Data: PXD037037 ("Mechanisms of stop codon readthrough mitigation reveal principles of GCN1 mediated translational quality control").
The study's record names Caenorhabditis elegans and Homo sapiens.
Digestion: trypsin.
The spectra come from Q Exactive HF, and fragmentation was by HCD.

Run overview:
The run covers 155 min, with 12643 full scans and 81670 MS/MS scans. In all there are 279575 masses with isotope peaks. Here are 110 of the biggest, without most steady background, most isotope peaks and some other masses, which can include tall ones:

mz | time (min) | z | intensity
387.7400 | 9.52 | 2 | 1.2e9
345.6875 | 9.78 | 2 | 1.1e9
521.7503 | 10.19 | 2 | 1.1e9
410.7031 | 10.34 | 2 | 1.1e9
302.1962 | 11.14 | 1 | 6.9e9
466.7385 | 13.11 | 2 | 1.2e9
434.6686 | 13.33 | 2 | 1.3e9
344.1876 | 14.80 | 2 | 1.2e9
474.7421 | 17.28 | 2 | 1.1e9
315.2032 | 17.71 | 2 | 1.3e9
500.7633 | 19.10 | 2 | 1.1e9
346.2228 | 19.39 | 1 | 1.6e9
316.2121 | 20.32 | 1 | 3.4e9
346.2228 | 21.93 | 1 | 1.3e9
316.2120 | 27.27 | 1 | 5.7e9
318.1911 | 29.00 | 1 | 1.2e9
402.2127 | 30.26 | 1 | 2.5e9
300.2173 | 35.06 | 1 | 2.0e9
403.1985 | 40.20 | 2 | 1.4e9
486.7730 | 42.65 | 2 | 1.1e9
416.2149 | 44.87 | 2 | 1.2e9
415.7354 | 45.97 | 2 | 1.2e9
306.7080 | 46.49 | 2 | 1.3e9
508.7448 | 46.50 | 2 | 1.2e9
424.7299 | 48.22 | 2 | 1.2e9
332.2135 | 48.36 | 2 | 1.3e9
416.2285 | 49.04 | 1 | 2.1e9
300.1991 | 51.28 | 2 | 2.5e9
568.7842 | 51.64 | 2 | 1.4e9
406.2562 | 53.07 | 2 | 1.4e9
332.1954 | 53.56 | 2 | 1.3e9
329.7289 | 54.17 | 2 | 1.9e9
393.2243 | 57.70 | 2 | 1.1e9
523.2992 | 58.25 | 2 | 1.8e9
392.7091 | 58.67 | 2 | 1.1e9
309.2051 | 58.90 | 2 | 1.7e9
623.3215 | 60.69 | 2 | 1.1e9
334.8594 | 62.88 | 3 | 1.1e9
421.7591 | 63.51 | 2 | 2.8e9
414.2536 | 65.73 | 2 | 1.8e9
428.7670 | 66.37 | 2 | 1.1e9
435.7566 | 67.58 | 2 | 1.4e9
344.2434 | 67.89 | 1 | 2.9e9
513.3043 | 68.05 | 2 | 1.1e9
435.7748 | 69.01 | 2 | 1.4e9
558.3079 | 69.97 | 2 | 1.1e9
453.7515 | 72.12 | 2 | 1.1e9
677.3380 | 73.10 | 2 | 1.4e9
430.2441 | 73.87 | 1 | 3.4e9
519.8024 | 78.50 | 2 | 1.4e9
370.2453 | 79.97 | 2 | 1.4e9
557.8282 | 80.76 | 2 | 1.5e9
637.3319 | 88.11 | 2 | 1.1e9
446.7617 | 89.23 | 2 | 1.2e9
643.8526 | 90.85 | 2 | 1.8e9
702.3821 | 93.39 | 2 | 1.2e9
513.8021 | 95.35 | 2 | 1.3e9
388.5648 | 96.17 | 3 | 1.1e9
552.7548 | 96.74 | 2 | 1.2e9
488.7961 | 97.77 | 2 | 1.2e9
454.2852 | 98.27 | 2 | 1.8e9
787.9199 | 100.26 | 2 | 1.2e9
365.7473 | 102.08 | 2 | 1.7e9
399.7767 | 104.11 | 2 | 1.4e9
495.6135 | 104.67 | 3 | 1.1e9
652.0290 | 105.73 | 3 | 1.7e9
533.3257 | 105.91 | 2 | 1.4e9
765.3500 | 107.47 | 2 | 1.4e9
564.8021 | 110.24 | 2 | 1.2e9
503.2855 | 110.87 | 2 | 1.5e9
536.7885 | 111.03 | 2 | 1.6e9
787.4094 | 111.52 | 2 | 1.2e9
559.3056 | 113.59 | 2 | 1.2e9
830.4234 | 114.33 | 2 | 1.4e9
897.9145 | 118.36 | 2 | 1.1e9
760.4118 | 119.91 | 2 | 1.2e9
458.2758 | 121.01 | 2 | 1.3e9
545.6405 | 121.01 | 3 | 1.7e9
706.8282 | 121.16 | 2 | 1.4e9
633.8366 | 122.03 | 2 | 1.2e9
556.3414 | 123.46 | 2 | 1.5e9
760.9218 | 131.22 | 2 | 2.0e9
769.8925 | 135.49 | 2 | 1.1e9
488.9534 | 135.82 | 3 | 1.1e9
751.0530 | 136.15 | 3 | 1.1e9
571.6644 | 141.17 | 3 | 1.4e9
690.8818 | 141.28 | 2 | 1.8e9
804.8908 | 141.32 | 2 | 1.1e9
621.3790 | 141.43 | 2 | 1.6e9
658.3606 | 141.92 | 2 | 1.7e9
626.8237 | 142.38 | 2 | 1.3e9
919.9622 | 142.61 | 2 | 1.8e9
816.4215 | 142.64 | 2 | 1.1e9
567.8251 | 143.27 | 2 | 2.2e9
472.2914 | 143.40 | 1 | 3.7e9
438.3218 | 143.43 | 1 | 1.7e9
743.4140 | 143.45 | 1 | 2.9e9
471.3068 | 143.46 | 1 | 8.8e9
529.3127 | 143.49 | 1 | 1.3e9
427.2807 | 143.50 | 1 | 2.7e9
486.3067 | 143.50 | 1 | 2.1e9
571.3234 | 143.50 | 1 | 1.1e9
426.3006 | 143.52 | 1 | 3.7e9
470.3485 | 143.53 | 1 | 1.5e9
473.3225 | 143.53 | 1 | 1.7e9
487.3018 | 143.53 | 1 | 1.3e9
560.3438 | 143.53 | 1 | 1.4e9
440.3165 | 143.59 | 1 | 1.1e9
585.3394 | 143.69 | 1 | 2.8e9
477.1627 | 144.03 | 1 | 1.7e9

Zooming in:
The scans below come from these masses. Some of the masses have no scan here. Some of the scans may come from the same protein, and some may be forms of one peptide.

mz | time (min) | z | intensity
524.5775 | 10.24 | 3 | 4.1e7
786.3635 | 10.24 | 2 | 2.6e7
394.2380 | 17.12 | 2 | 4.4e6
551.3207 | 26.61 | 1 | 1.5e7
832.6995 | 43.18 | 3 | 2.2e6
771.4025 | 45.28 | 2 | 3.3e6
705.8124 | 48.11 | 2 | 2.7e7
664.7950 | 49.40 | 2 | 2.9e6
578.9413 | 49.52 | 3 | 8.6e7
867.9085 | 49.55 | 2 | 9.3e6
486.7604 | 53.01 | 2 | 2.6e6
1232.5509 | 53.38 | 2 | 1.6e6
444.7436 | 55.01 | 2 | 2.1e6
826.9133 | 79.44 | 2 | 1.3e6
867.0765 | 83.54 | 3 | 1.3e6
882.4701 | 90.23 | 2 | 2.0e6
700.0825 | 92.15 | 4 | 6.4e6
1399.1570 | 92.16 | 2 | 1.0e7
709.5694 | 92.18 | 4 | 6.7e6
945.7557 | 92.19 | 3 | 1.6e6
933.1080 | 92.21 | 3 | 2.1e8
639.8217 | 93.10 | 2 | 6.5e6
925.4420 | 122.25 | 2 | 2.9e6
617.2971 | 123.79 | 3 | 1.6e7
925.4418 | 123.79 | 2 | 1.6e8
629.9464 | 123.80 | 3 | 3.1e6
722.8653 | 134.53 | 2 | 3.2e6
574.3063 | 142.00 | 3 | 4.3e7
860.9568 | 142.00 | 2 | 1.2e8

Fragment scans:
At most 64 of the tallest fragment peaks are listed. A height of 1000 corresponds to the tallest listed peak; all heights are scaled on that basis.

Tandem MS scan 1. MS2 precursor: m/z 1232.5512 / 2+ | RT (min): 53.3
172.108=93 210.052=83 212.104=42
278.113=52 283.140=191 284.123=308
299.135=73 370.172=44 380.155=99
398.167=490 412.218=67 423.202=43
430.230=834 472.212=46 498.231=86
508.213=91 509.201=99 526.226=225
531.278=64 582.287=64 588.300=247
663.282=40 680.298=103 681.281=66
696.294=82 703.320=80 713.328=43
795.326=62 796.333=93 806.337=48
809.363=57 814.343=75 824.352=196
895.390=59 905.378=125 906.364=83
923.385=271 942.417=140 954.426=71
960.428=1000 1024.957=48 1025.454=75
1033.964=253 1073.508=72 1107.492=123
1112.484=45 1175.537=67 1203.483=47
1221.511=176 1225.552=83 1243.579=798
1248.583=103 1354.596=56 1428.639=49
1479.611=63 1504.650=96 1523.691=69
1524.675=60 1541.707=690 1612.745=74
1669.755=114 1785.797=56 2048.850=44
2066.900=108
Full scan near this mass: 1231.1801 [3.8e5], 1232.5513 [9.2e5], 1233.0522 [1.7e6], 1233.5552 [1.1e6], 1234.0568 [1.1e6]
Plausible peptides:
  GGPGEPGQDGAP(+15.99)GQP(+15.99)GLP(+15.99)GSDGTPGEK, 0.75
From: Nematode cuticle collagen N-terminal domain-containing protein (col-122, Q22183), if the peptide is right
Peak identities: b3 = 212.104, PGQ internal = 283.140, PGE internal = 284.123, P(+15.99)GQ internal = 299.135, a5 = 370.172, b5-H2O = 380.155, b5 = 398.167, y4-H2O = 412.218, y4 = 430.230, PGQDGA internal = 526.226, y5 = 531.278, P(+15.99)GQP(+15.99)GL internal = 582.287, y6 = 588.300, b8-NH3 = 663.282, b8 = 680.298, y7 = 703.320, b9 = 795.326, a11 = 895.390, b11-H2O = 905.378, b11-NH3 = 906.364, b11 = 923.385, y10-H2O = 942.417, y10 = 960.428, y22-H2O++ = 1024.957, y22-NH3++ = 1025.454, y22++ = 1033.964, y11 = 1073.508, y25++ = 1175.537, b14 = 1221.511, y13-H2O = 1225.552, y13 = 1243.579, y14-NH3 = 1354.596, b17 = 1504.650, y16-H2O = 1523.691, y16-NH3 = 1524.675, y16 = 1541.707, y17 = 1612.745, y18 = 1669.755, y22 = 2066.900

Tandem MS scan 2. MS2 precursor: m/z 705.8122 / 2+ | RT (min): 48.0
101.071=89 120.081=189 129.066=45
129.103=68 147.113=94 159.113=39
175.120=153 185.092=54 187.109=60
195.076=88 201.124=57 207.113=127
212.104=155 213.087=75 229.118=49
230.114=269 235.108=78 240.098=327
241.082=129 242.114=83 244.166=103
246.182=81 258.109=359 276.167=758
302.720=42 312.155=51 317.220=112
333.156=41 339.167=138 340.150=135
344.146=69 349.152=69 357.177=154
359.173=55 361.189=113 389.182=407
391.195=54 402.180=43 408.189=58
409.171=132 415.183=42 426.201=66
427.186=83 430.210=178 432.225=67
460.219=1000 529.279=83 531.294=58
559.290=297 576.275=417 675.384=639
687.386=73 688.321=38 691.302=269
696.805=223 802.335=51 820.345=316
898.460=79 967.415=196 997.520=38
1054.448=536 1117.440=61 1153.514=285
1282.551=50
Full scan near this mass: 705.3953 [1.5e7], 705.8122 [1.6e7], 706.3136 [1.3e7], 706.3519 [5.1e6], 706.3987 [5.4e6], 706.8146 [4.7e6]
Plausible peptides:
  QEVSFEDGQDTR, 0.99
From: Hyaluronan/mRNA-binding protein domain-containing protein (vig-1, H2KYR1)
Peak identities: a1 = 101.071, imm F = 120.081, VS-CO internal = 159.113, y1 = 175.120, VS internal = 187.109, EV-CO internal = 201.124, SF-CO internal = 207.113, EV internal = 229.118, a2 = 230.114, SF internal = 235.108, b2-H2O = 240.098, b2-NH3 = 241.082, b2 = 258.109, y2 = 276.167, b3-H2O = 339.167, b3-NH3 = 340.150, b3 = 357.177, y3 = 391.195, b4-H2O = 426.201, b4-NH3 = 427.186, y5 = 576.275, y6 = 691.302, parent-H2O++ = 696.805, y7-H2O = 802.335, y7 = 820.345, y8 = 967.415, y9 = 1054.448, b10-H2O = 1117.440, y10 = 1153.514, y11 = 1282.551

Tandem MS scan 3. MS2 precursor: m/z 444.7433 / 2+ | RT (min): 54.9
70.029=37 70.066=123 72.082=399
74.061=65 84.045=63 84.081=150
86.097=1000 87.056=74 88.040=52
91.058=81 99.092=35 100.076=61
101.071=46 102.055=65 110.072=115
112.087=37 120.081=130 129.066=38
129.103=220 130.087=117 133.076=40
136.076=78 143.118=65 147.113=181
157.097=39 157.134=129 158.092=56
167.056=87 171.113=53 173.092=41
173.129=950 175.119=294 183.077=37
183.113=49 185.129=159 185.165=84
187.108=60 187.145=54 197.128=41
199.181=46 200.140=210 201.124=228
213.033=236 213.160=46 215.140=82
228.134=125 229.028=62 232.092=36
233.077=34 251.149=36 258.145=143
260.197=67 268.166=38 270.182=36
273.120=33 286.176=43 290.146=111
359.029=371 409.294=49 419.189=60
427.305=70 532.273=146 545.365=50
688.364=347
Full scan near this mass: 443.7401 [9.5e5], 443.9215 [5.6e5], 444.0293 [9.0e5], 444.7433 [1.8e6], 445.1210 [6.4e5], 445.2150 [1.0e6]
Plausible peptides:
  SLGVIEDR, 0.99
From: C6 domain-containing protein (CELE_F08F1.4, A0A4V0IJ83)
Peak identities: imm V = 72.082, imm E-H2O = 84.045, imm L/I = 86.097, imm D = 88.040, imm E = 102.055, imm R-NH3 = 112.087, GV-CO internal = 129.103, LG-CO internal = 143.118, GV internal = 157.097, y1-NH3 = 158.092, LG internal = 171.113, a2 = 173.129, y1 = 175.119, b2-H2O = 183.113, VI-CO internal = 185.165, b2 = 201.124, VI internal = 213.160, b3 = 258.145, LGV internal = 270.182, y2-NH3 = 273.120, y2 = 290.146, y3 = 419.189, y4 = 532.273, y6 = 688.364

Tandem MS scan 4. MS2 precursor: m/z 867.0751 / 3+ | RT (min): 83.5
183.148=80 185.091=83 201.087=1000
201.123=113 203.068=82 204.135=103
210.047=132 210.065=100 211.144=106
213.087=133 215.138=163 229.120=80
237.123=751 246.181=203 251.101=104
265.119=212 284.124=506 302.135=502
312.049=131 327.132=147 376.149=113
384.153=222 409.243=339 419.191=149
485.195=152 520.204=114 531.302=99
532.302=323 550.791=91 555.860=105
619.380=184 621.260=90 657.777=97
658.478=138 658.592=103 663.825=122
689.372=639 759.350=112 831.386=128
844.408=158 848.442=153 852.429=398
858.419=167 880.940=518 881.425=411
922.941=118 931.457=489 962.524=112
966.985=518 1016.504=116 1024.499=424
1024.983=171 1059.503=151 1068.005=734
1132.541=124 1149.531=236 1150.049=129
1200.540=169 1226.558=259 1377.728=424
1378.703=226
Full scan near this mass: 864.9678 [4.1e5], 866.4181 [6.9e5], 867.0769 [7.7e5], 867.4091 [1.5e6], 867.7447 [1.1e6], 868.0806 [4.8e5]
Plausible peptides:
  AETYSDATGPNDPYRGNNGPLYVK, 0.99
From: Glucose-methanol-choline oxidoreductase N-terminal domain-containing protein (chdh-1, Q18429)
Peak identities: PL-CO internal = 183.148, DP-CO internal = 185.091, b2 = 201.087, SD internal = 203.068, PL internal = 211.144, DP internal = 213.087, TY-CO internal = 237.123, y2 = 246.181, YS internal = 251.101, TY internal = 265.119, b3-H2O = 284.124, b3 = 302.135, PND internal = 327.132, DPY internal = 376.149, GPND internal = 384.153, y3 = 409.243, y10-NH3++ = 550.791, y5 = 619.380, y12++ = 689.372, y15++ = 852.429, y16++ = 880.940, y17-NH3++ = 922.941, y17++ = 931.457, y18++ = 966.985, y19++ = 1024.499, y20-NH3++ = 1059.503, y20++ = 1068.005, y21++ = 1149.531, y12 = 1377.728

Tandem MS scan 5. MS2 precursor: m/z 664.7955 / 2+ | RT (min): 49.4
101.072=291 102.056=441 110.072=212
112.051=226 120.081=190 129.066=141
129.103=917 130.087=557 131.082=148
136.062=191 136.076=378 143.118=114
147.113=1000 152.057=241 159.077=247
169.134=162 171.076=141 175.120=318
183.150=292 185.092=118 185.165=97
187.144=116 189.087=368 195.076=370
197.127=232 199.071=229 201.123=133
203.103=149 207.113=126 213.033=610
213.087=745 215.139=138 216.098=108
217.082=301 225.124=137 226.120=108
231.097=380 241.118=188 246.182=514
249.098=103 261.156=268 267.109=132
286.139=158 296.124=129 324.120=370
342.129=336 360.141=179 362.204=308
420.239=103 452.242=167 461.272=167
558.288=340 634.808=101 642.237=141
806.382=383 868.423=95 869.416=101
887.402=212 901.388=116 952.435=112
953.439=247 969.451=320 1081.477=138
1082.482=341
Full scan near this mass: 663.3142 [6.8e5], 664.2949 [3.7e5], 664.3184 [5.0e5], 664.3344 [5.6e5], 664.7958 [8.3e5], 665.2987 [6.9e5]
Plausible peptides:
  (+42.01)-STEYGC(+57.02)QVTNK, 0.99
From: Hyaluronan/mRNA-binding protein domain-containing protein (vig-1, H2KYR1)
Peak identities: imm Q = 101.072, a1 = 102.056, y1-H2O = 129.103, y1-NH3 = 130.087, imm Y = 136.076, y1 = 147.113, a2 = 203.103, b2-H2O = 213.087, b2 = 231.097, y2 = 261.156, b3-H2O = 342.129, b3 = 360.141, y3 = 362.204, y4 = 461.272, y7 = 806.382, y8 = 969.451

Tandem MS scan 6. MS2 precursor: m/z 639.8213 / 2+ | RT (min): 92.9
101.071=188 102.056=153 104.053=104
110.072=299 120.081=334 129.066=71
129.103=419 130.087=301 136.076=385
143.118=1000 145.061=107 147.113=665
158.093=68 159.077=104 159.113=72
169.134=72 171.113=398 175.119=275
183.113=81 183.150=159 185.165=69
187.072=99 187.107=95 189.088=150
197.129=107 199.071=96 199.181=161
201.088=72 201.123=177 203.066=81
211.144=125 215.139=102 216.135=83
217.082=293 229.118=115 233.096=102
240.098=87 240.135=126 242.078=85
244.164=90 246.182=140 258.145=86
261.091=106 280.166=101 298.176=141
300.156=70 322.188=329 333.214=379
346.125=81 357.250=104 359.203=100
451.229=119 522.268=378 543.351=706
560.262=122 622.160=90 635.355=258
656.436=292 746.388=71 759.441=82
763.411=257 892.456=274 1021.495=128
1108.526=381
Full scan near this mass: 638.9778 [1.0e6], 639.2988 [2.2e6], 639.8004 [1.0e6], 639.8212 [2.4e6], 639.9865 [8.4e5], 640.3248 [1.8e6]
Plausible peptides:
  GISEEQIAEFR, 0.99
From: Alpha-actinin, sarcomeric (atn-1, Q23158)
Peak identities: imm Q = 101.071, imm E = 102.056, imm F = 120.081, a2 = 143.118, y1-NH3 = 158.093, b2 = 171.113, y1 = 175.119, b3-H2O = 240.135, b3 = 258.145, y2 = 322.188, SEE internal = 346.125, y3 = 451.229, y4 = 522.268, y5 = 635.355, y6-NH3 = 746.388, y6 = 763.411, y7 = 892.456, y8 = 1021.495, y9 = 1108.526

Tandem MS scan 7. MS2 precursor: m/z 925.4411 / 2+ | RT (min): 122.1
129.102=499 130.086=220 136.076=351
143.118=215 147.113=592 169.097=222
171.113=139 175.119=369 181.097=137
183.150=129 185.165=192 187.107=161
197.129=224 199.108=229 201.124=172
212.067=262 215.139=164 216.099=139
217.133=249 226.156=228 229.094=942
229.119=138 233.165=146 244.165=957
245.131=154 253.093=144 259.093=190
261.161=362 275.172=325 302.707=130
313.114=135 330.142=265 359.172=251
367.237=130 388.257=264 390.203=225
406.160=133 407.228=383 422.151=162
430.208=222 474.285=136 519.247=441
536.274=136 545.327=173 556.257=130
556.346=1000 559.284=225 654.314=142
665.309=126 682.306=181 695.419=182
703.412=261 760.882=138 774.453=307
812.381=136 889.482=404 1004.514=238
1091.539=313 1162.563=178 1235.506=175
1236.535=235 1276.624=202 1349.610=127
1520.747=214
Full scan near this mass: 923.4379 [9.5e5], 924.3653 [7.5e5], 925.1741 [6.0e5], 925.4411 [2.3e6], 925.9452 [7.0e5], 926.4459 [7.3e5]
Plausible peptides:
  NNTPFNASDDAFPALGAK, 0.99
From: Hyaluronan/mRNA-binding protein domain-containing protein (vig-1, H2KYR1)
Peak identities: y1-H2O = 129.102, y1-NH3 = 130.086, LG-CO internal = 143.118, y1 = 147.113, PA internal = 169.097, LG internal = 171.113, TP-H2O internal = 181.097, TP internal = 199.108, y2-NH3 = 201.124, b2-NH3 = 212.067, NT internal = 216.099, PF-CO internal = 217.133, b2 = 229.094, PF internal = 245.131, y3 = 275.172, b3-NH3 = 313.114, b3 = 330.142, PFN internal = 359.172, y4 = 388.257, PFNA internal = 430.208, b5-H2O = 556.257, y6 = 556.346, y7 = 703.412, y15++ = 760.882, y8 = 774.453, y9 = 889.482, y10 = 1004.514, y11 = 1091.539, y12 = 1162.563, y13 = 1276.624, y15 = 1520.747

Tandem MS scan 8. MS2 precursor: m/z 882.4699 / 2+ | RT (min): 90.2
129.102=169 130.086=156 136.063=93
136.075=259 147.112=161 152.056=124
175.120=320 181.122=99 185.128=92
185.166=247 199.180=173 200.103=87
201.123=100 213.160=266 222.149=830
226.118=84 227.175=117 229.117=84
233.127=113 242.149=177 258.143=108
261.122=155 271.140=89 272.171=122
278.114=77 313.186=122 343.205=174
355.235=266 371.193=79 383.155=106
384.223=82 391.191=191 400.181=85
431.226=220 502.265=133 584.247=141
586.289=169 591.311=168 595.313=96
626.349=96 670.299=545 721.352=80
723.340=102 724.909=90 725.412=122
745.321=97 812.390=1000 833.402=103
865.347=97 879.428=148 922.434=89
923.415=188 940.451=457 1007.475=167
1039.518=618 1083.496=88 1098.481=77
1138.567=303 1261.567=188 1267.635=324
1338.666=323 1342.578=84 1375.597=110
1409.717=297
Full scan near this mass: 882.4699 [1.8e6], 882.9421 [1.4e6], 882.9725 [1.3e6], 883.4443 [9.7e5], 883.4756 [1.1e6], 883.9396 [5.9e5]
Plausible peptides:
  ILQAAEVVQPEGGEAPR, 0.99
From: UBX domain-containing protein 2 (ubxn-2, Q9N2W5)
Peak identities: y1 = 175.120, a2 = 199.180, QA internal = 200.103, EV-CO internal = 201.123, QP internal = 226.118, b2 = 227.175, EV internal = 229.117, LQ internal = 242.149, QAA internal = 271.140, y2 = 272.171, LQA internal = 313.186, y3 = 343.205, b3 = 355.235, AAEV internal = 371.193, LQAA internal = 384.223, QAAE internal = 400.181, y6 = 586.289, b6 = 626.349, b7 = 725.412, y8 = 812.390, y9-H2O = 922.434, y9-NH3 = 923.415, y9 = 940.451, y10 = 1039.518, y11 = 1138.567, y12 = 1267.635, y13 = 1338.666, y14 = 1409.717

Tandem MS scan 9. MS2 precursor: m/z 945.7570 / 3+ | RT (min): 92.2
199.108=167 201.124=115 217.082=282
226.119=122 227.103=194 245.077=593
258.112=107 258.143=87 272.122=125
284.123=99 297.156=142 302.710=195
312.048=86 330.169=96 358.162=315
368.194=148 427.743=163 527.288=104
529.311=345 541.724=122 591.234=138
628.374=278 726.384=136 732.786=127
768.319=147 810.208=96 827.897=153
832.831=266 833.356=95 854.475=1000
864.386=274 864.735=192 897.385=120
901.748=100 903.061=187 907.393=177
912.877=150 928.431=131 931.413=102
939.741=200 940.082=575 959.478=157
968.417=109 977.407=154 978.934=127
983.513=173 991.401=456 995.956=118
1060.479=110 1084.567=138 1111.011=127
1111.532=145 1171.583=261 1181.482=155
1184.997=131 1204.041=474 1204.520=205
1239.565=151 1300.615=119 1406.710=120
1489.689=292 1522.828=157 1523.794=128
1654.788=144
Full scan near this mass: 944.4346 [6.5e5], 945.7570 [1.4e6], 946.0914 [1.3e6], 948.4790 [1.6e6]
Plausible peptides:
  DELAGETENIAPEGAESTEPEVPREK plus a calcium ion in place of two protons (+37.947 Da), site not determined, 0.90
From: Hyaluronan/mRNA-binding protein domain-containing protein (vig-1, H2KYR1)
Peak identities: PE-CO internal = 199.108, a2 = 217.082, PE internal = 227.103, b2 = 245.077, y2-H2O = 258.143, PEG internal = 284.123, a3 = 330.169, b3 = 358.162, y7++ = 427.743, y4 = 529.311, y5 = 628.374, y15++ = 827.897, y7 = 854.475, parent-H2O+++ = 939.741, parent-NH3+++ = 940.082, y8 = 983.513, y19++ = 1060.479, y9 = 1084.567, y20++ = 1111.011, y10 = 1171.583, b11 = 1181.482, y22++ = 1204.041, y23++ = 1239.565, y11 = 1300.615, y15 = 1654.788

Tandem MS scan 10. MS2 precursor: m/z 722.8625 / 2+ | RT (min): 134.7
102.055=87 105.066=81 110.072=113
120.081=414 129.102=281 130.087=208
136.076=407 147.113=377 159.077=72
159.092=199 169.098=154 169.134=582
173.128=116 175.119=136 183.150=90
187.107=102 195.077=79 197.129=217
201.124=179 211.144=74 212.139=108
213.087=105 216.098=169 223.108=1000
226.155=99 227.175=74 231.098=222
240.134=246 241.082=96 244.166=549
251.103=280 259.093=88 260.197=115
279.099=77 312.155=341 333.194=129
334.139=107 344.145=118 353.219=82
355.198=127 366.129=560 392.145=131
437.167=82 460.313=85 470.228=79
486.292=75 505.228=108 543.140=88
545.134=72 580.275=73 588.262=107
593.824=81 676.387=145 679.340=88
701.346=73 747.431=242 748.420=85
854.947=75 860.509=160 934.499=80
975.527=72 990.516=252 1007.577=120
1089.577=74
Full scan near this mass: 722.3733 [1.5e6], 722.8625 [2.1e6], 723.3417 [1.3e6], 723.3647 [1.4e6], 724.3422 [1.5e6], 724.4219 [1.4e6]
Plausible peptides:
  EEPVDFEILEPK, 0.99
From: Putative fatty acid elongase 3 (elo-3, P49191)
Peak identities: a1 = 102.055, imm F = 120.081, y1-H2O = 129.102, y1-NH3 = 130.087, y1 = 147.113, y2-H2O = 226.155, a2 = 231.098, b2-H2O = 241.082, y2 = 244.166, b2 = 259.093, PVD internal = 312.155, y3-H2O = 355.198, DFE internal = 392.145, y4 = 486.292, DFEI internal = 505.228, y10++ = 593.824, y8 = 990.516, y9 = 1089.577
Probably mixed in: SYDAFIASESLIK [z=2] - b2 = 251.103, y2 = 260.197, b3 = 366.129, b4 = 437.167, y4 = 460.313, y6 = 676.387, y8 = 860.509, y9 = 1007.577

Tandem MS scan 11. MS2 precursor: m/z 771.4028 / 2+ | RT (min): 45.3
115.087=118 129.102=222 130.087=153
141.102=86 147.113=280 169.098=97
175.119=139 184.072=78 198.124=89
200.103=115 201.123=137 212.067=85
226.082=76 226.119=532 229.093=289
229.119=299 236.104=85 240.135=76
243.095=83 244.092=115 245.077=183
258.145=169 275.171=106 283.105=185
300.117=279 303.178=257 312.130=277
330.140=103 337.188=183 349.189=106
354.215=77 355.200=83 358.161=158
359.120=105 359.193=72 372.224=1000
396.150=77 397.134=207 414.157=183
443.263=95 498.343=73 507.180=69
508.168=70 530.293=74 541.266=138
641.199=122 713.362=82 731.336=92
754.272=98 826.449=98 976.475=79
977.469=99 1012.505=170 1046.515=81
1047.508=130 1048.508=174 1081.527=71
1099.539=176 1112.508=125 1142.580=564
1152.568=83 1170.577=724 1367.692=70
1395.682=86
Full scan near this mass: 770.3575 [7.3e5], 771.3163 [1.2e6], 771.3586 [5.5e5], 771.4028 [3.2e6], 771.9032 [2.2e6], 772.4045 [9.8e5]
Plausible peptides:
  AQIRDELGESAPQK, 0.99
From: Brix domain-containing protein F44G4.1 (F44G4.1, P54073)
Peak identities: y1-H2O = 129.102, y1-NH3 = 130.087, y1 = 147.113, b2 = 200.103, y2-NH3 = 258.145, y2 = 275.171, y3-H2O = 354.215, y3-NH3 = 355.200, DEL internal = 358.161, y3 = 372.224, y4 = 443.263, y5 = 530.293, b10-H2O++ = 541.266, b6 = 713.362, b7 = 826.449, b9 = 1012.505, b10-H2O = 1081.527, b10 = 1099.539, a11 = 1142.580, b11-H2O = 1152.568, b11 = 1170.577, a13 = 1367.692, b13 = 1395.682

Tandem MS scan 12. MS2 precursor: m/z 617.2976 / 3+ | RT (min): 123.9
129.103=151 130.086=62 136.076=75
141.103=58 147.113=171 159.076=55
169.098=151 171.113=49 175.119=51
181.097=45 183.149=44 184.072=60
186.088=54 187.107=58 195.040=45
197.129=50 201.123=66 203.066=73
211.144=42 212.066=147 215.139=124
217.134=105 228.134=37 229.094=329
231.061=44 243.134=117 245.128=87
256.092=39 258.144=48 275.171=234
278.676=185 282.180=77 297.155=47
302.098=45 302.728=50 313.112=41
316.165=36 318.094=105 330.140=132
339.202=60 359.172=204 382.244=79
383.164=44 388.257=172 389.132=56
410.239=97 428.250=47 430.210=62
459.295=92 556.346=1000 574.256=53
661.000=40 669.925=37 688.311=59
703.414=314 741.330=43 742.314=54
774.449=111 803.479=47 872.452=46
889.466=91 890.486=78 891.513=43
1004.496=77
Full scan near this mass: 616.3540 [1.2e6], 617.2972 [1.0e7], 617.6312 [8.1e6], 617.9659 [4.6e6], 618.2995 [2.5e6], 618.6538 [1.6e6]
The same neutral mass as scan 7, in a different charge state, but 2 min later. Shared peaks include that scan's y1, y3, y4, y6, y7, y8, y9 and y10.
Plausible peptides:
  NNTPFNASDDAFPALGAK, 0.99
From: Hyaluronan/mRNA-binding protein domain-containing protein (vig-1, H2KYR1)
Peak identities: y1-H2O = 129.103, y1-NH3 = 130.086, PA-CO internal = 141.103, y1 = 147.113, AS internal = 159.076, PA internal = 169.098, LG internal = 171.113, NA internal = 186.088, y2-NH3 = 201.123, SD internal = 203.066, b2-NH3 = 212.066, PF-CO internal = 217.134, b2 = 229.094, DD internal = 231.061, PF internal = 245.128, y3-NH3 = 258.144, y3 = 275.171, y6++ = 278.676, PAL internal = 282.180, DDA internal = 302.098, b3-NH3 = 313.112, AFP internal = 316.165, SDD internal = 318.094, b3 = 330.140, PALG internal = 339.202, PFN internal = 359.172, y4 = 388.257, ASDD internal = 389.132, PALGA internal = 410.239, PFNA internal = 430.210, y5 = 459.295, y6 = 556.346, b5 = 574.256, b6 = 688.311, y7 = 703.414, b7-H2O = 741.330, b7-NH3 = 742.314, y8 = 774.449, y9-NH3 = 872.452, y9 = 889.466, y10 = 1004.496

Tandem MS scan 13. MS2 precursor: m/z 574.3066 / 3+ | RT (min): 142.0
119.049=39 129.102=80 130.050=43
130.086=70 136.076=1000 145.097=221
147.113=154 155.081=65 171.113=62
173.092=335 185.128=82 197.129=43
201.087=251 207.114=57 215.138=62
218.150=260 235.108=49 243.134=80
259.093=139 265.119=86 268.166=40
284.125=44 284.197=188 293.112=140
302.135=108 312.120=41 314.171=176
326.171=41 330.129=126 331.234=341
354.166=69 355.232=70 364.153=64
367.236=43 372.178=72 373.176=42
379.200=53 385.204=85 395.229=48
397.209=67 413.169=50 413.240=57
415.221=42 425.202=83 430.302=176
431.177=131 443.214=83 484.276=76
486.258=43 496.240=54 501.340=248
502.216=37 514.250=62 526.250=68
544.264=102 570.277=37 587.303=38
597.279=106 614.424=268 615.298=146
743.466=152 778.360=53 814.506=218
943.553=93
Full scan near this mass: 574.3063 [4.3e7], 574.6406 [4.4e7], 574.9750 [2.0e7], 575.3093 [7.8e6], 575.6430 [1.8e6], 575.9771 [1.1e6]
Plausible peptides:
  TAEELAYEAELAVLAK, 0.99
From: Hyaluronan/mRNA-binding protein domain-containing protein (vig-1, H2KYR1)
Peak identities: y1-H2O = 129.102, y1-NH3 = 130.086, imm Y = 136.076, a2 = 145.097, y1 = 147.113, b2-H2O = 155.081, AV internal = 171.113, b2 = 173.092, LA internal = 185.128, AE internal = 201.087, AY-CO internal = 207.114, EL-CO internal = 215.138, y2 = 218.150, AY internal = 235.108, EL internal = 243.134, EE internal = 259.093, YE-CO internal = 265.119, b3-H2O = 284.125, LAV internal = 284.197, YE internal = 293.112, b3 = 302.135, AEE-H2O internal = 312.120, ELA internal = 314.171, AEE internal = 330.129, y3 = 331.234, EEL-H2O internal = 354.166, AVLA internal = 355.232, AYE internal = 364.153, EEL internal = 372.178, b4-H2O = 413.169, ELAV internal = 413.240, y4 = 430.302, b4 = 431.177, AEEL internal = 443.214, y5 = 501.340, b5-H2O = 526.250, b5 = 544.264, a6 = 587.303, y6 = 614.424, b6 = 615.298, y7 = 743.466, b7 = 778.360, y8 = 814.506, y9 = 943.553

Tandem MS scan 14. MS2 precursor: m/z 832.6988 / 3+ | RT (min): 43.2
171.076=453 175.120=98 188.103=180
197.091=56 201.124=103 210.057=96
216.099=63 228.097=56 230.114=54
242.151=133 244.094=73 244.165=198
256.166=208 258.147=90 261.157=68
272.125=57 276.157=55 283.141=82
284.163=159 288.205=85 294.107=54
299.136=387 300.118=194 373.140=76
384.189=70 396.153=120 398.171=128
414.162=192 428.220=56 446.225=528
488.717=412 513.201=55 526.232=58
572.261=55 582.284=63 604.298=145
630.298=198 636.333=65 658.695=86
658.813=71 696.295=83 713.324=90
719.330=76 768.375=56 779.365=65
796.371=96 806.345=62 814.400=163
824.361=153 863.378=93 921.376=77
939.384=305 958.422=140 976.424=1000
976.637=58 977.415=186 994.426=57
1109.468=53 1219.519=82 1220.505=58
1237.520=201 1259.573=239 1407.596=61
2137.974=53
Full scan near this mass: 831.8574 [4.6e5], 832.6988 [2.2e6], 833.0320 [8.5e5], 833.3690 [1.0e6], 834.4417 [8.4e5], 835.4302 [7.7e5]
Plausible peptides:
  GGP(+15.99)GEPGQDGAP(+15.99)GQP(+15.99)GLP(+15.99)GSDGTP(+15.99)GEK, 0.70
From: Nematode cuticle collagen N-terminal domain-containing protein (col-122, Q22183), if the peptide is right
Peak identities: GP(+15.99) internal = 171.076, QD-CO internal = 216.099, b3 = 228.097, QD internal = 244.094, y2-H2O = 258.147, GTP(+15.99) internal = 272.125, y2 = 276.157, PGQ internal = 283.141, P(+15.99)GL internal = 284.163, P(+15.99)GQ internal = 299.136, P(+15.99)GE internal = 300.118, P(+15.99)GSD internal = 373.140, b5-H2O = 396.153, PGQD internal = 398.171, b5 = 414.162, y4-H2O = 428.220, y4 = 446.225, y10++ = 488.717, PGQDGA internal = 526.232, y6 = 604.298, y13++ = 630.298, b8 = 696.295, y7 = 719.330, y16++ = 779.365, y8 = 806.345, y9 = 863.378, b11-H2O = 921.376, b11 = 939.384, y10-H2O = 958.422, y10 = 976.424, b13 = 1109.468, b14-H2O = 1219.519, b14-NH3 = 1220.505, b14 = 1237.520, y13 = 1259.573, b16 = 1407.596

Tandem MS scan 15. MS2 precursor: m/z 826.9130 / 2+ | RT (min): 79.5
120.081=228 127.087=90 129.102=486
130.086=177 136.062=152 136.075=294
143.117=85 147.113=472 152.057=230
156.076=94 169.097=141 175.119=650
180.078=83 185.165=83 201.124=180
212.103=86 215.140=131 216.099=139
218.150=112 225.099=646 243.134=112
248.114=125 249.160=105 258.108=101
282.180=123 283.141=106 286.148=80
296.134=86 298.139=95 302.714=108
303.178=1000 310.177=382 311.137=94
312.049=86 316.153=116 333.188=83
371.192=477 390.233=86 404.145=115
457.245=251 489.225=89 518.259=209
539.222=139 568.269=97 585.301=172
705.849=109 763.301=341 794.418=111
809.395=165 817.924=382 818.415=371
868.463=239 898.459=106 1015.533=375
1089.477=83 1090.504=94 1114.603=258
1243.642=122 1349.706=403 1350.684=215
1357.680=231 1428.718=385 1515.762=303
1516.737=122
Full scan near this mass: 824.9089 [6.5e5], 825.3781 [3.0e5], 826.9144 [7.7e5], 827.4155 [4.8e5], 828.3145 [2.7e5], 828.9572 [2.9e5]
Plausible peptides:
  HSANEVFTEVNHLR, 0.99
From: Nematode cuticle collagen N-terminal domain-containing protein (col-98, O17805)
Peak identities: imm F = 120.081, y1 = 175.119, b2 = 225.099, b3 = 296.134, b5 = 539.222, y7 = 868.463, y8 = 1015.533, y9 = 1114.603, y10 = 1243.642, y11 = 1357.680, y12 = 1428.718, y13 = 1515.762

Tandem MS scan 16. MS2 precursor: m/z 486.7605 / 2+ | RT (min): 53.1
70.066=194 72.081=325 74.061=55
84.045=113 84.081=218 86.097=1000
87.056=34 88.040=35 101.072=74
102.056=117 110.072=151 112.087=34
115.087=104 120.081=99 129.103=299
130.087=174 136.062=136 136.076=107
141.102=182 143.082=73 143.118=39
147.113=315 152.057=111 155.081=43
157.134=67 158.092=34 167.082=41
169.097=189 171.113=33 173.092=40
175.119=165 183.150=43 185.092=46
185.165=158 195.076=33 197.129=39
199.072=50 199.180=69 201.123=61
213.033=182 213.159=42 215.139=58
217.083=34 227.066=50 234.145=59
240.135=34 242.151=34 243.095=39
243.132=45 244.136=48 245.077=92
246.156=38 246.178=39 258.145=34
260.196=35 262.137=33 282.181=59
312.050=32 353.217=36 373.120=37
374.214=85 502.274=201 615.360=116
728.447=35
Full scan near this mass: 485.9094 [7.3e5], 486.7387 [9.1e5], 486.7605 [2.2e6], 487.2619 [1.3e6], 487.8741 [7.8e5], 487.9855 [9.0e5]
Plausible peptides:
  DELLQQAR, 0.85
Peak identities: imm E-H2O = 84.045, imm L/I = 86.097, a1 = 88.040, imm Q = 101.072, imm E = 102.056, imm R-NH3 = 112.087, y1-NH3 = 158.092, y1 = 175.119, a2 = 217.083, b2-H2O = 227.066, b2 = 245.077, y2 = 246.156, y3 = 374.214, y4 = 502.274, y5 = 615.360, y6 = 728.447

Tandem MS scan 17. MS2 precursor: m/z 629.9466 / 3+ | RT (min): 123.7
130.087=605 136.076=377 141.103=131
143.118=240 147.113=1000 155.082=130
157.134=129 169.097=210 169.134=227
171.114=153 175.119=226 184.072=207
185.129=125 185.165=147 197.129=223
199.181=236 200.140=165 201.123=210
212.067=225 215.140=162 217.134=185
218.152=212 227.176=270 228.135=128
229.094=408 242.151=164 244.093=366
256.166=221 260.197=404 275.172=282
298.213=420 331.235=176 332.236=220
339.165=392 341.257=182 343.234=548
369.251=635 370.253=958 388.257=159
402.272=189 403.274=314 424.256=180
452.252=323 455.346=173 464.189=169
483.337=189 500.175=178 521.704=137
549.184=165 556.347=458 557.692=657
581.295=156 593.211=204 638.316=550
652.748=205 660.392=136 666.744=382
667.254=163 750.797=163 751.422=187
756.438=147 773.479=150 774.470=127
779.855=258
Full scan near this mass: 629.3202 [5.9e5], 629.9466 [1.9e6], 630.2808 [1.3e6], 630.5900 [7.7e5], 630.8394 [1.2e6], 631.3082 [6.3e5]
Plausible peptides:
  NNTPFNASDDAFPALGAK, carrying a calcium ion in place of two protons (+37.947 Da) at an undetermined site, 0.40
From: Hyaluronan/mRNA-binding protein domain-containing protein (vig-1, H2KYR1), if the peptide is right
Peak identities: y1-NH3 = 130.087, y1 = 147.113, y2-H2O = 200.140, y2-NH3 = 201.123, b2-NH3 = 212.067, y2 = 218.152, b2 = 229.094, ALG internal = 242.151, y3 = 275.172, y4 = 388.257, y6 = 556.347, y15++ = 779.855

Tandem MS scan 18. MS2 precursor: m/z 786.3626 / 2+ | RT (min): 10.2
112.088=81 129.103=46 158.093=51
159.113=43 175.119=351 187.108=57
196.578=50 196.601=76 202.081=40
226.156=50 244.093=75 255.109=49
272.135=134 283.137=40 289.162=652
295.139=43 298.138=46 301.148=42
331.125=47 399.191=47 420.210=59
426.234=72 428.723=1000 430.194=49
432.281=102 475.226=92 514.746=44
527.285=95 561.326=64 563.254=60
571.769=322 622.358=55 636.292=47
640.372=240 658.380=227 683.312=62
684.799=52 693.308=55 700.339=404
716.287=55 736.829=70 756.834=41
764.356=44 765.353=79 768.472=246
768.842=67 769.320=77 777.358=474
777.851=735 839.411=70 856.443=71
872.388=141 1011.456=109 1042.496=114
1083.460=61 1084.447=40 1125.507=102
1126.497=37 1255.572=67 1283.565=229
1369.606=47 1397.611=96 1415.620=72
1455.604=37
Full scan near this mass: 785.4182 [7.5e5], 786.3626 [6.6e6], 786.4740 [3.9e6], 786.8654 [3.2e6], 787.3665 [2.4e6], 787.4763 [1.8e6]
Plausible peptides:
  VSNENGDRPQGENR, 0.99
From: Hyaluronan/mRNA-binding protein domain-containing protein (vig-1, H2KYR1)
Peak identities: imm R-NH3 = 112.088, y1-NH3 = 158.093, a2 = 159.113, y1 = 175.119, b2 = 187.108, SN internal = 202.081, NE internal = 244.093, y2-NH3 = 272.135, b3-H2O = 283.137, y2 = 289.162, b3 = 301.148, SNE internal = 331.125, y7-NH3++ = 420.210, y7++ = 428.723, b4 = 430.194, y4 = 475.226, y9++ = 514.746, y10-NH3++ = 563.254, y10++ = 571.769, y11++ = 636.292, y6-NH3 = 683.312, y12-NH3++ = 684.799, y12++ = 693.308, y6 = 700.339, b7 = 716.287, y13++ = 736.829, parent-H2O++ = 777.358, parent-NH3++ = 777.851, y7-NH3 = 839.411, y7 = 856.443, b8 = 872.388, y9-NH3 = 1011.456, y10-NH3 = 1125.507, a12 = 1255.572, b12 = 1283.565, a13 = 1369.606, b13 = 1397.611

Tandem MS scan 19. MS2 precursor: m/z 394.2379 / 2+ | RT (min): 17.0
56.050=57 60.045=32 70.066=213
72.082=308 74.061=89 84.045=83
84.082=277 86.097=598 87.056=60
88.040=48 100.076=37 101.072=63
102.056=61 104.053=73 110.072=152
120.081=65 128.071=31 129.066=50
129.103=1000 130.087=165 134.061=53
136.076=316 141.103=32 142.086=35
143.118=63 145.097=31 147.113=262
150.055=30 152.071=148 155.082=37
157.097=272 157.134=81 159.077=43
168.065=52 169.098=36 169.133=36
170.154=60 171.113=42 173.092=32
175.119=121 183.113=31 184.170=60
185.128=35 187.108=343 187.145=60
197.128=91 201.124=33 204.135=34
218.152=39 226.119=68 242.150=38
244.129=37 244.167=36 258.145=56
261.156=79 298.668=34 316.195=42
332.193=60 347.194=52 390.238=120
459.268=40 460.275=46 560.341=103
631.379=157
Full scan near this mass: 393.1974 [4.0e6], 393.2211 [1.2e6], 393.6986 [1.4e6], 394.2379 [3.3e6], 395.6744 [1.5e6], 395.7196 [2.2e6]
Plausible peptides:
  GVAGIK(+58.01)GK, 0.75
From: Nematode cuticle collagen N-terminal domain-containing protein (col-122, Q22183), if the peptide is right
Peak identities: imm V = 72.082, imm K-NH3 = 84.082, imm L/I = 86.097, AG-CO internal = 101.072, AG internal = 129.066, a2 = 129.103, y1-NH3 = 130.087, VA-CO internal = 143.118, y1 = 147.113, b2 = 157.097, VA internal = 171.113, y2-NH3 = 187.108, y2 = 204.135, AGI internal = 242.150, K(+58.01)G internal = 244.129, y6++ = 316.195, y3 = 390.238, y5 = 560.341, y6 = 631.379

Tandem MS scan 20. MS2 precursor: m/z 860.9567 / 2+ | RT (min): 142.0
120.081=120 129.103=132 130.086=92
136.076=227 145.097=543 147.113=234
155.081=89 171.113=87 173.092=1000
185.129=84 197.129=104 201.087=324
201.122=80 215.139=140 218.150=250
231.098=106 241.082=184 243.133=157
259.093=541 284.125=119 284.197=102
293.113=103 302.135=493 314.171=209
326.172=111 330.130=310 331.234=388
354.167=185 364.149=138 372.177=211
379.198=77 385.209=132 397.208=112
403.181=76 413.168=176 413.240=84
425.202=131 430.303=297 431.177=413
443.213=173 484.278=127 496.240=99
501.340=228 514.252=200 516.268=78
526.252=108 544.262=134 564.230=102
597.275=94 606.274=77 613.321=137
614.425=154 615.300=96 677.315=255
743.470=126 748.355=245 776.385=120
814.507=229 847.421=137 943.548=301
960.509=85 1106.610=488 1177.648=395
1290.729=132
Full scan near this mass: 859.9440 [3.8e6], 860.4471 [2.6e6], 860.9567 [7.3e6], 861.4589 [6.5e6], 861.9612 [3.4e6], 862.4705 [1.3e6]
Same neutral mass as scan 13, in a different charge state and at about the same time. Recurring here: scan 13's y2, y3, y4, y5, y6, y7, y8 and y9.
Plausible peptides:
  TAEELAYEAELAVLAK, 0.99
From: Hyaluronan/mRNA-binding protein domain-containing protein (vig-1, H2KYR1)
Peak identities: y1-H2O = 129.103, y1-NH3 = 130.086, imm Y = 136.076, a2 = 145.097, y1 = 147.113, b2-H2O = 155.081, AV internal = 171.113, b2 = 173.092, LA internal = 185.129, AE internal = 201.087, y2-NH3 = 201.122, EL-CO internal = 215.139, y2 = 218.150, EE-CO internal = 231.098, EE-H2O internal = 241.082, EL internal = 243.133, EE internal = 259.093, b3-H2O = 284.125, LAV internal = 284.197, YE internal = 293.113, b3 = 302.135, ELA internal = 314.171, AEE internal = 330.130, y3 = 331.234, EEL-H2O internal = 354.167, AYE internal = 364.149, EEL internal = 372.177, AELA internal = 385.209, a4 = 403.181, b4-H2O = 413.168, ELAV internal = 413.240, y4 = 430.303, b4 = 431.177, AEEL internal = 443.213, y5 = 501.340, a5 = 516.268, b5-H2O = 526.252, b5 = 544.262, y6 = 614.425, b6 = 615.300, y7 = 743.470, y8 = 814.507, y9 = 943.548, y10 = 1106.610, y11 = 1177.648, y12 = 1290.729

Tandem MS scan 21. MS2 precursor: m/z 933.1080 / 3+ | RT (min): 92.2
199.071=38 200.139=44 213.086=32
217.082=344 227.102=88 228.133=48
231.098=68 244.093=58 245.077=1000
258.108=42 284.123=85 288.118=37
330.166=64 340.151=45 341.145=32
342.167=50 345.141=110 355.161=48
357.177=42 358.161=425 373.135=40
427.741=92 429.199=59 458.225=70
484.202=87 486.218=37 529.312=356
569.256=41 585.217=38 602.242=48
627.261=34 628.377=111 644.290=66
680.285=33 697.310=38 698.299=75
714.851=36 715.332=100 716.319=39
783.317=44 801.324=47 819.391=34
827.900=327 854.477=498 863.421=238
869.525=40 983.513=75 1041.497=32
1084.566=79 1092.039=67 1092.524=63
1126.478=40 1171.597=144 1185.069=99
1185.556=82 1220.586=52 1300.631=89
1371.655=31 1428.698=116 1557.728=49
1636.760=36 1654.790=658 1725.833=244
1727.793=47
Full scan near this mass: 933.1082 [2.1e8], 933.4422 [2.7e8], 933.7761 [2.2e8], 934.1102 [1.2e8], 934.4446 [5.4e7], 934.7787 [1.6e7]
Compared with scan 9, the neutral mass is about 37.95 Da lighter. Recurring here: scan 9's y7, y7++, y8, y9, y10, y11, y15 and y15++. Moved by the same mass, divided by the ion's charge: that scan's y19++ to 1041.497, y20++ to 1092.039, y22++ to 1185.069, y23++ to 1220.586.
Plausible peptides:
  DELAGETENIAPEGAESTEPEVPREK, 0.99
From: Hyaluronan/mRNA-binding protein domain-containing protein (vig-1, H2KYR1)
Peak identities: NI-CO internal = 200.139, ET-H2O internal = 213.086, a2 = 217.082, PE internal = 227.102, NI internal = 228.133, ET internal = 231.098, EN internal = 244.093, b2 = 245.077, AGE internal = 258.108, PEG internal = 284.123, GET internal = 288.118, a3 = 330.166, b3-H2O = 340.151, TEN internal = 345.141, APEG internal = 355.161, ENI internal = 357.177, b3 = 358.161, y7++ = 427.741, b4 = 429.199, a5 = 458.225, PEGAE internal = 484.202, b5 = 486.218, y4 = 529.312, y5 = 628.377, b7-H2O = 698.299, y13++ = 714.851, b7 = 716.319, y15-NH3++ = 819.391, y15++ = 827.900, y7 = 854.477, y16++ = 863.421, y8 = 983.513, y19++ = 1041.497, y9 = 1084.566, y20++ = 1092.039, b11-NH3 = 1126.478, y10 = 1171.597, y22++ = 1185.069, y23++ = 1220.586, y11 = 1300.631, y13 = 1428.698, y14 = 1557.728, y15-H2O = 1636.760, y15 = 1654.790, y16 = 1725.833

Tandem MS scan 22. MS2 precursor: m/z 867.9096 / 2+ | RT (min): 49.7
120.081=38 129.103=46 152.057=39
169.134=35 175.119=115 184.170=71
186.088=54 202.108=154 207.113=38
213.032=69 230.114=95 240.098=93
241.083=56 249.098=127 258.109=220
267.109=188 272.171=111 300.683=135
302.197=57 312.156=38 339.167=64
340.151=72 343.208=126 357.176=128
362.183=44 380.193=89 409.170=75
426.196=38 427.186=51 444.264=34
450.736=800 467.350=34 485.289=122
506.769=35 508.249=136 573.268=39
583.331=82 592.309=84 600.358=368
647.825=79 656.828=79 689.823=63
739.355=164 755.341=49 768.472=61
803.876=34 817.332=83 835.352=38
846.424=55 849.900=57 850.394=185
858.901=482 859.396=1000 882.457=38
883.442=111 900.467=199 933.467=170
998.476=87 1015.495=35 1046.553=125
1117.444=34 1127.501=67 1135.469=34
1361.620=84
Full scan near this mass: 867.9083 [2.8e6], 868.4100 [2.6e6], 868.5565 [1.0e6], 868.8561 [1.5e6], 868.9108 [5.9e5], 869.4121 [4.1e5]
Relative to scan 2, the neutral mass is about 324.19 Da heavier. The peaks in common include scan 2's b2, b3 and y1. Shifted by that mass: that scan's y2 to 600.358 (y5 here), y5 to 900.467 (y8 here), y6 to 1015.495 (y9 here).
Plausible peptides:
  QEVSFEDGQDTRAPR, 0.99
From: Hyaluronan/mRNA-binding protein domain-containing protein (vig-1, H2KYR1)
Peak identities: imm F = 120.081, y1 = 175.119, GQ internal = 186.088, a2 = 230.114, b2-H2O = 240.098, b2-NH3 = 241.083, b2 = 258.109, y2 = 272.171, b3-H2O = 339.167, b3-NH3 = 340.151, y3 = 343.208, b3 = 357.176, b4-H2O = 426.196, b4-NH3 = 427.186, y8++ = 450.736, y9++ = 508.249, b5-H2O = 573.268, y5-NH3 = 583.331, y5 = 600.358, y12++ = 689.823, y13++ = 739.355, y14++ = 803.876, b7-H2O = 817.332, b7 = 835.352, parent-H2O++ = 858.901, parent-NH3++ = 859.396, y8-H2O = 882.457, y8-NH3 = 883.442, y8 = 900.467, y9-NH3 = 998.476, y9 = 1015.495, b10-H2O = 1117.444, y10-NH3 = 1127.501, y12-NH3 = 1361.620

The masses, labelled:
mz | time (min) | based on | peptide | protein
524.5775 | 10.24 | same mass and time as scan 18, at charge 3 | VSNENGDRPQGENR | vig-1
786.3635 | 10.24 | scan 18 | VSNENGDRPQGENR | vig-1
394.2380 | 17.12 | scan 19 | GVAGIK(+58.01)GK (uncertain) | col-122, if the peptide is right
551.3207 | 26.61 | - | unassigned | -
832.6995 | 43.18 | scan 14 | GGP(+15.99)GEPGQDGAP(+15.99)GQP(+15.99)GLP(+15.99)GSDGTP(+15.99)GEK (uncertain) | col-122, if the peptide is right
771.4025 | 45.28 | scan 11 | AQIRDELGESAPQK | F44G4.1
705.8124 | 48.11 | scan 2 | QEVSFEDGQDTR | vig-1
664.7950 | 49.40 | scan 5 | (+42.01)-STEYGC(+57.02)QVTNK | vig-1
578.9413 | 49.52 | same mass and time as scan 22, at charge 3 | QEVSFEDGQDTRAPR | vig-1
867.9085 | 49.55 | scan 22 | QEVSFEDGQDTRAPR | vig-1
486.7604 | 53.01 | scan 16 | DELLQQAR | -
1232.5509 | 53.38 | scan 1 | GGPGEPGQDGAP(+15.99)GQP(+15.99)GLP(+15.99)GSDGTPGEK (uncertain) | col-122, if the peptide is right
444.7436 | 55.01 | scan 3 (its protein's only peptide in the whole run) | SLGVIEDR | C6 domain-containing protein (A0A4V0IJ83) (rests on one peptide)
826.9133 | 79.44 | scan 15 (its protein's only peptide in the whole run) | HSANEVFTEVNHLR | col-98 (rests on one peptide)
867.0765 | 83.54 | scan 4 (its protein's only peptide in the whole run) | AETYSDATGPNDPYRGNNGPLYVK | chdh-1 (rests on one peptide)
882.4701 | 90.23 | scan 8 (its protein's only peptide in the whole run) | ILQAAEVVQPEGGEAPR | ubxn-2 (rests on one peptide)
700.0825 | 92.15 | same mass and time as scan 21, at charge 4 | DELAGETENIAPEGAESTEPEVPREK | vig-1
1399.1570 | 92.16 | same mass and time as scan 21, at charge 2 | DELAGETENIAPEGAESTEPEVPREK | vig-1
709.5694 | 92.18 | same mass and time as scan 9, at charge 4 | DELAGETENIAPEGAESTEPEVPREK, carrying a calcium ion in place of two protons (+37.947 Da) at an undetermined site | vig-1
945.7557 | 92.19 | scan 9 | DELAGETENIAPEGAESTEPEVPREK with a calcium ion in place of two protons (+37.947 Da) (unlocalised) | vig-1
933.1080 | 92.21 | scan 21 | DELAGETENIAPEGAESTEPEVPREK | vig-1
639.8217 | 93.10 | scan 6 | GISEEQIAEFR | atn-1
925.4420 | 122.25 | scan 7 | NNTPFNASDDAFPALGAK | vig-1
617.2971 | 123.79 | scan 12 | NNTPFNASDDAFPALGAK | vig-1
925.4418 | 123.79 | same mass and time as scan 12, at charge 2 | NNTPFNASDDAFPALGAK | vig-1
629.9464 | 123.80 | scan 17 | NNTPFNASDDAFPALGAK with a calcium ion in place of two protons (+37.947 Da) (unlocalised) (only a guess) | vig-1, if the peptide is right
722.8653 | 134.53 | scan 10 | EEPVDFEILEPK | elo-3
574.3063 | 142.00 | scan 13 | TAEELAYEAELAVLAK | vig-1
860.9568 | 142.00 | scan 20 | TAEELAYEAELAVLAK | vig-1

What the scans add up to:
- Scans 2, 5, 7, 9, 12, 13, 18, 20, 21 and 22: 7 peptides of Hyaluronan/mRNA-binding protein domain-containing protein (vig-1, H2KYR1). These scans cover residues 2-12, 91-104, 140-154, 210-251 and 361-378 of its 378 residues. Scan 17 may belong here too.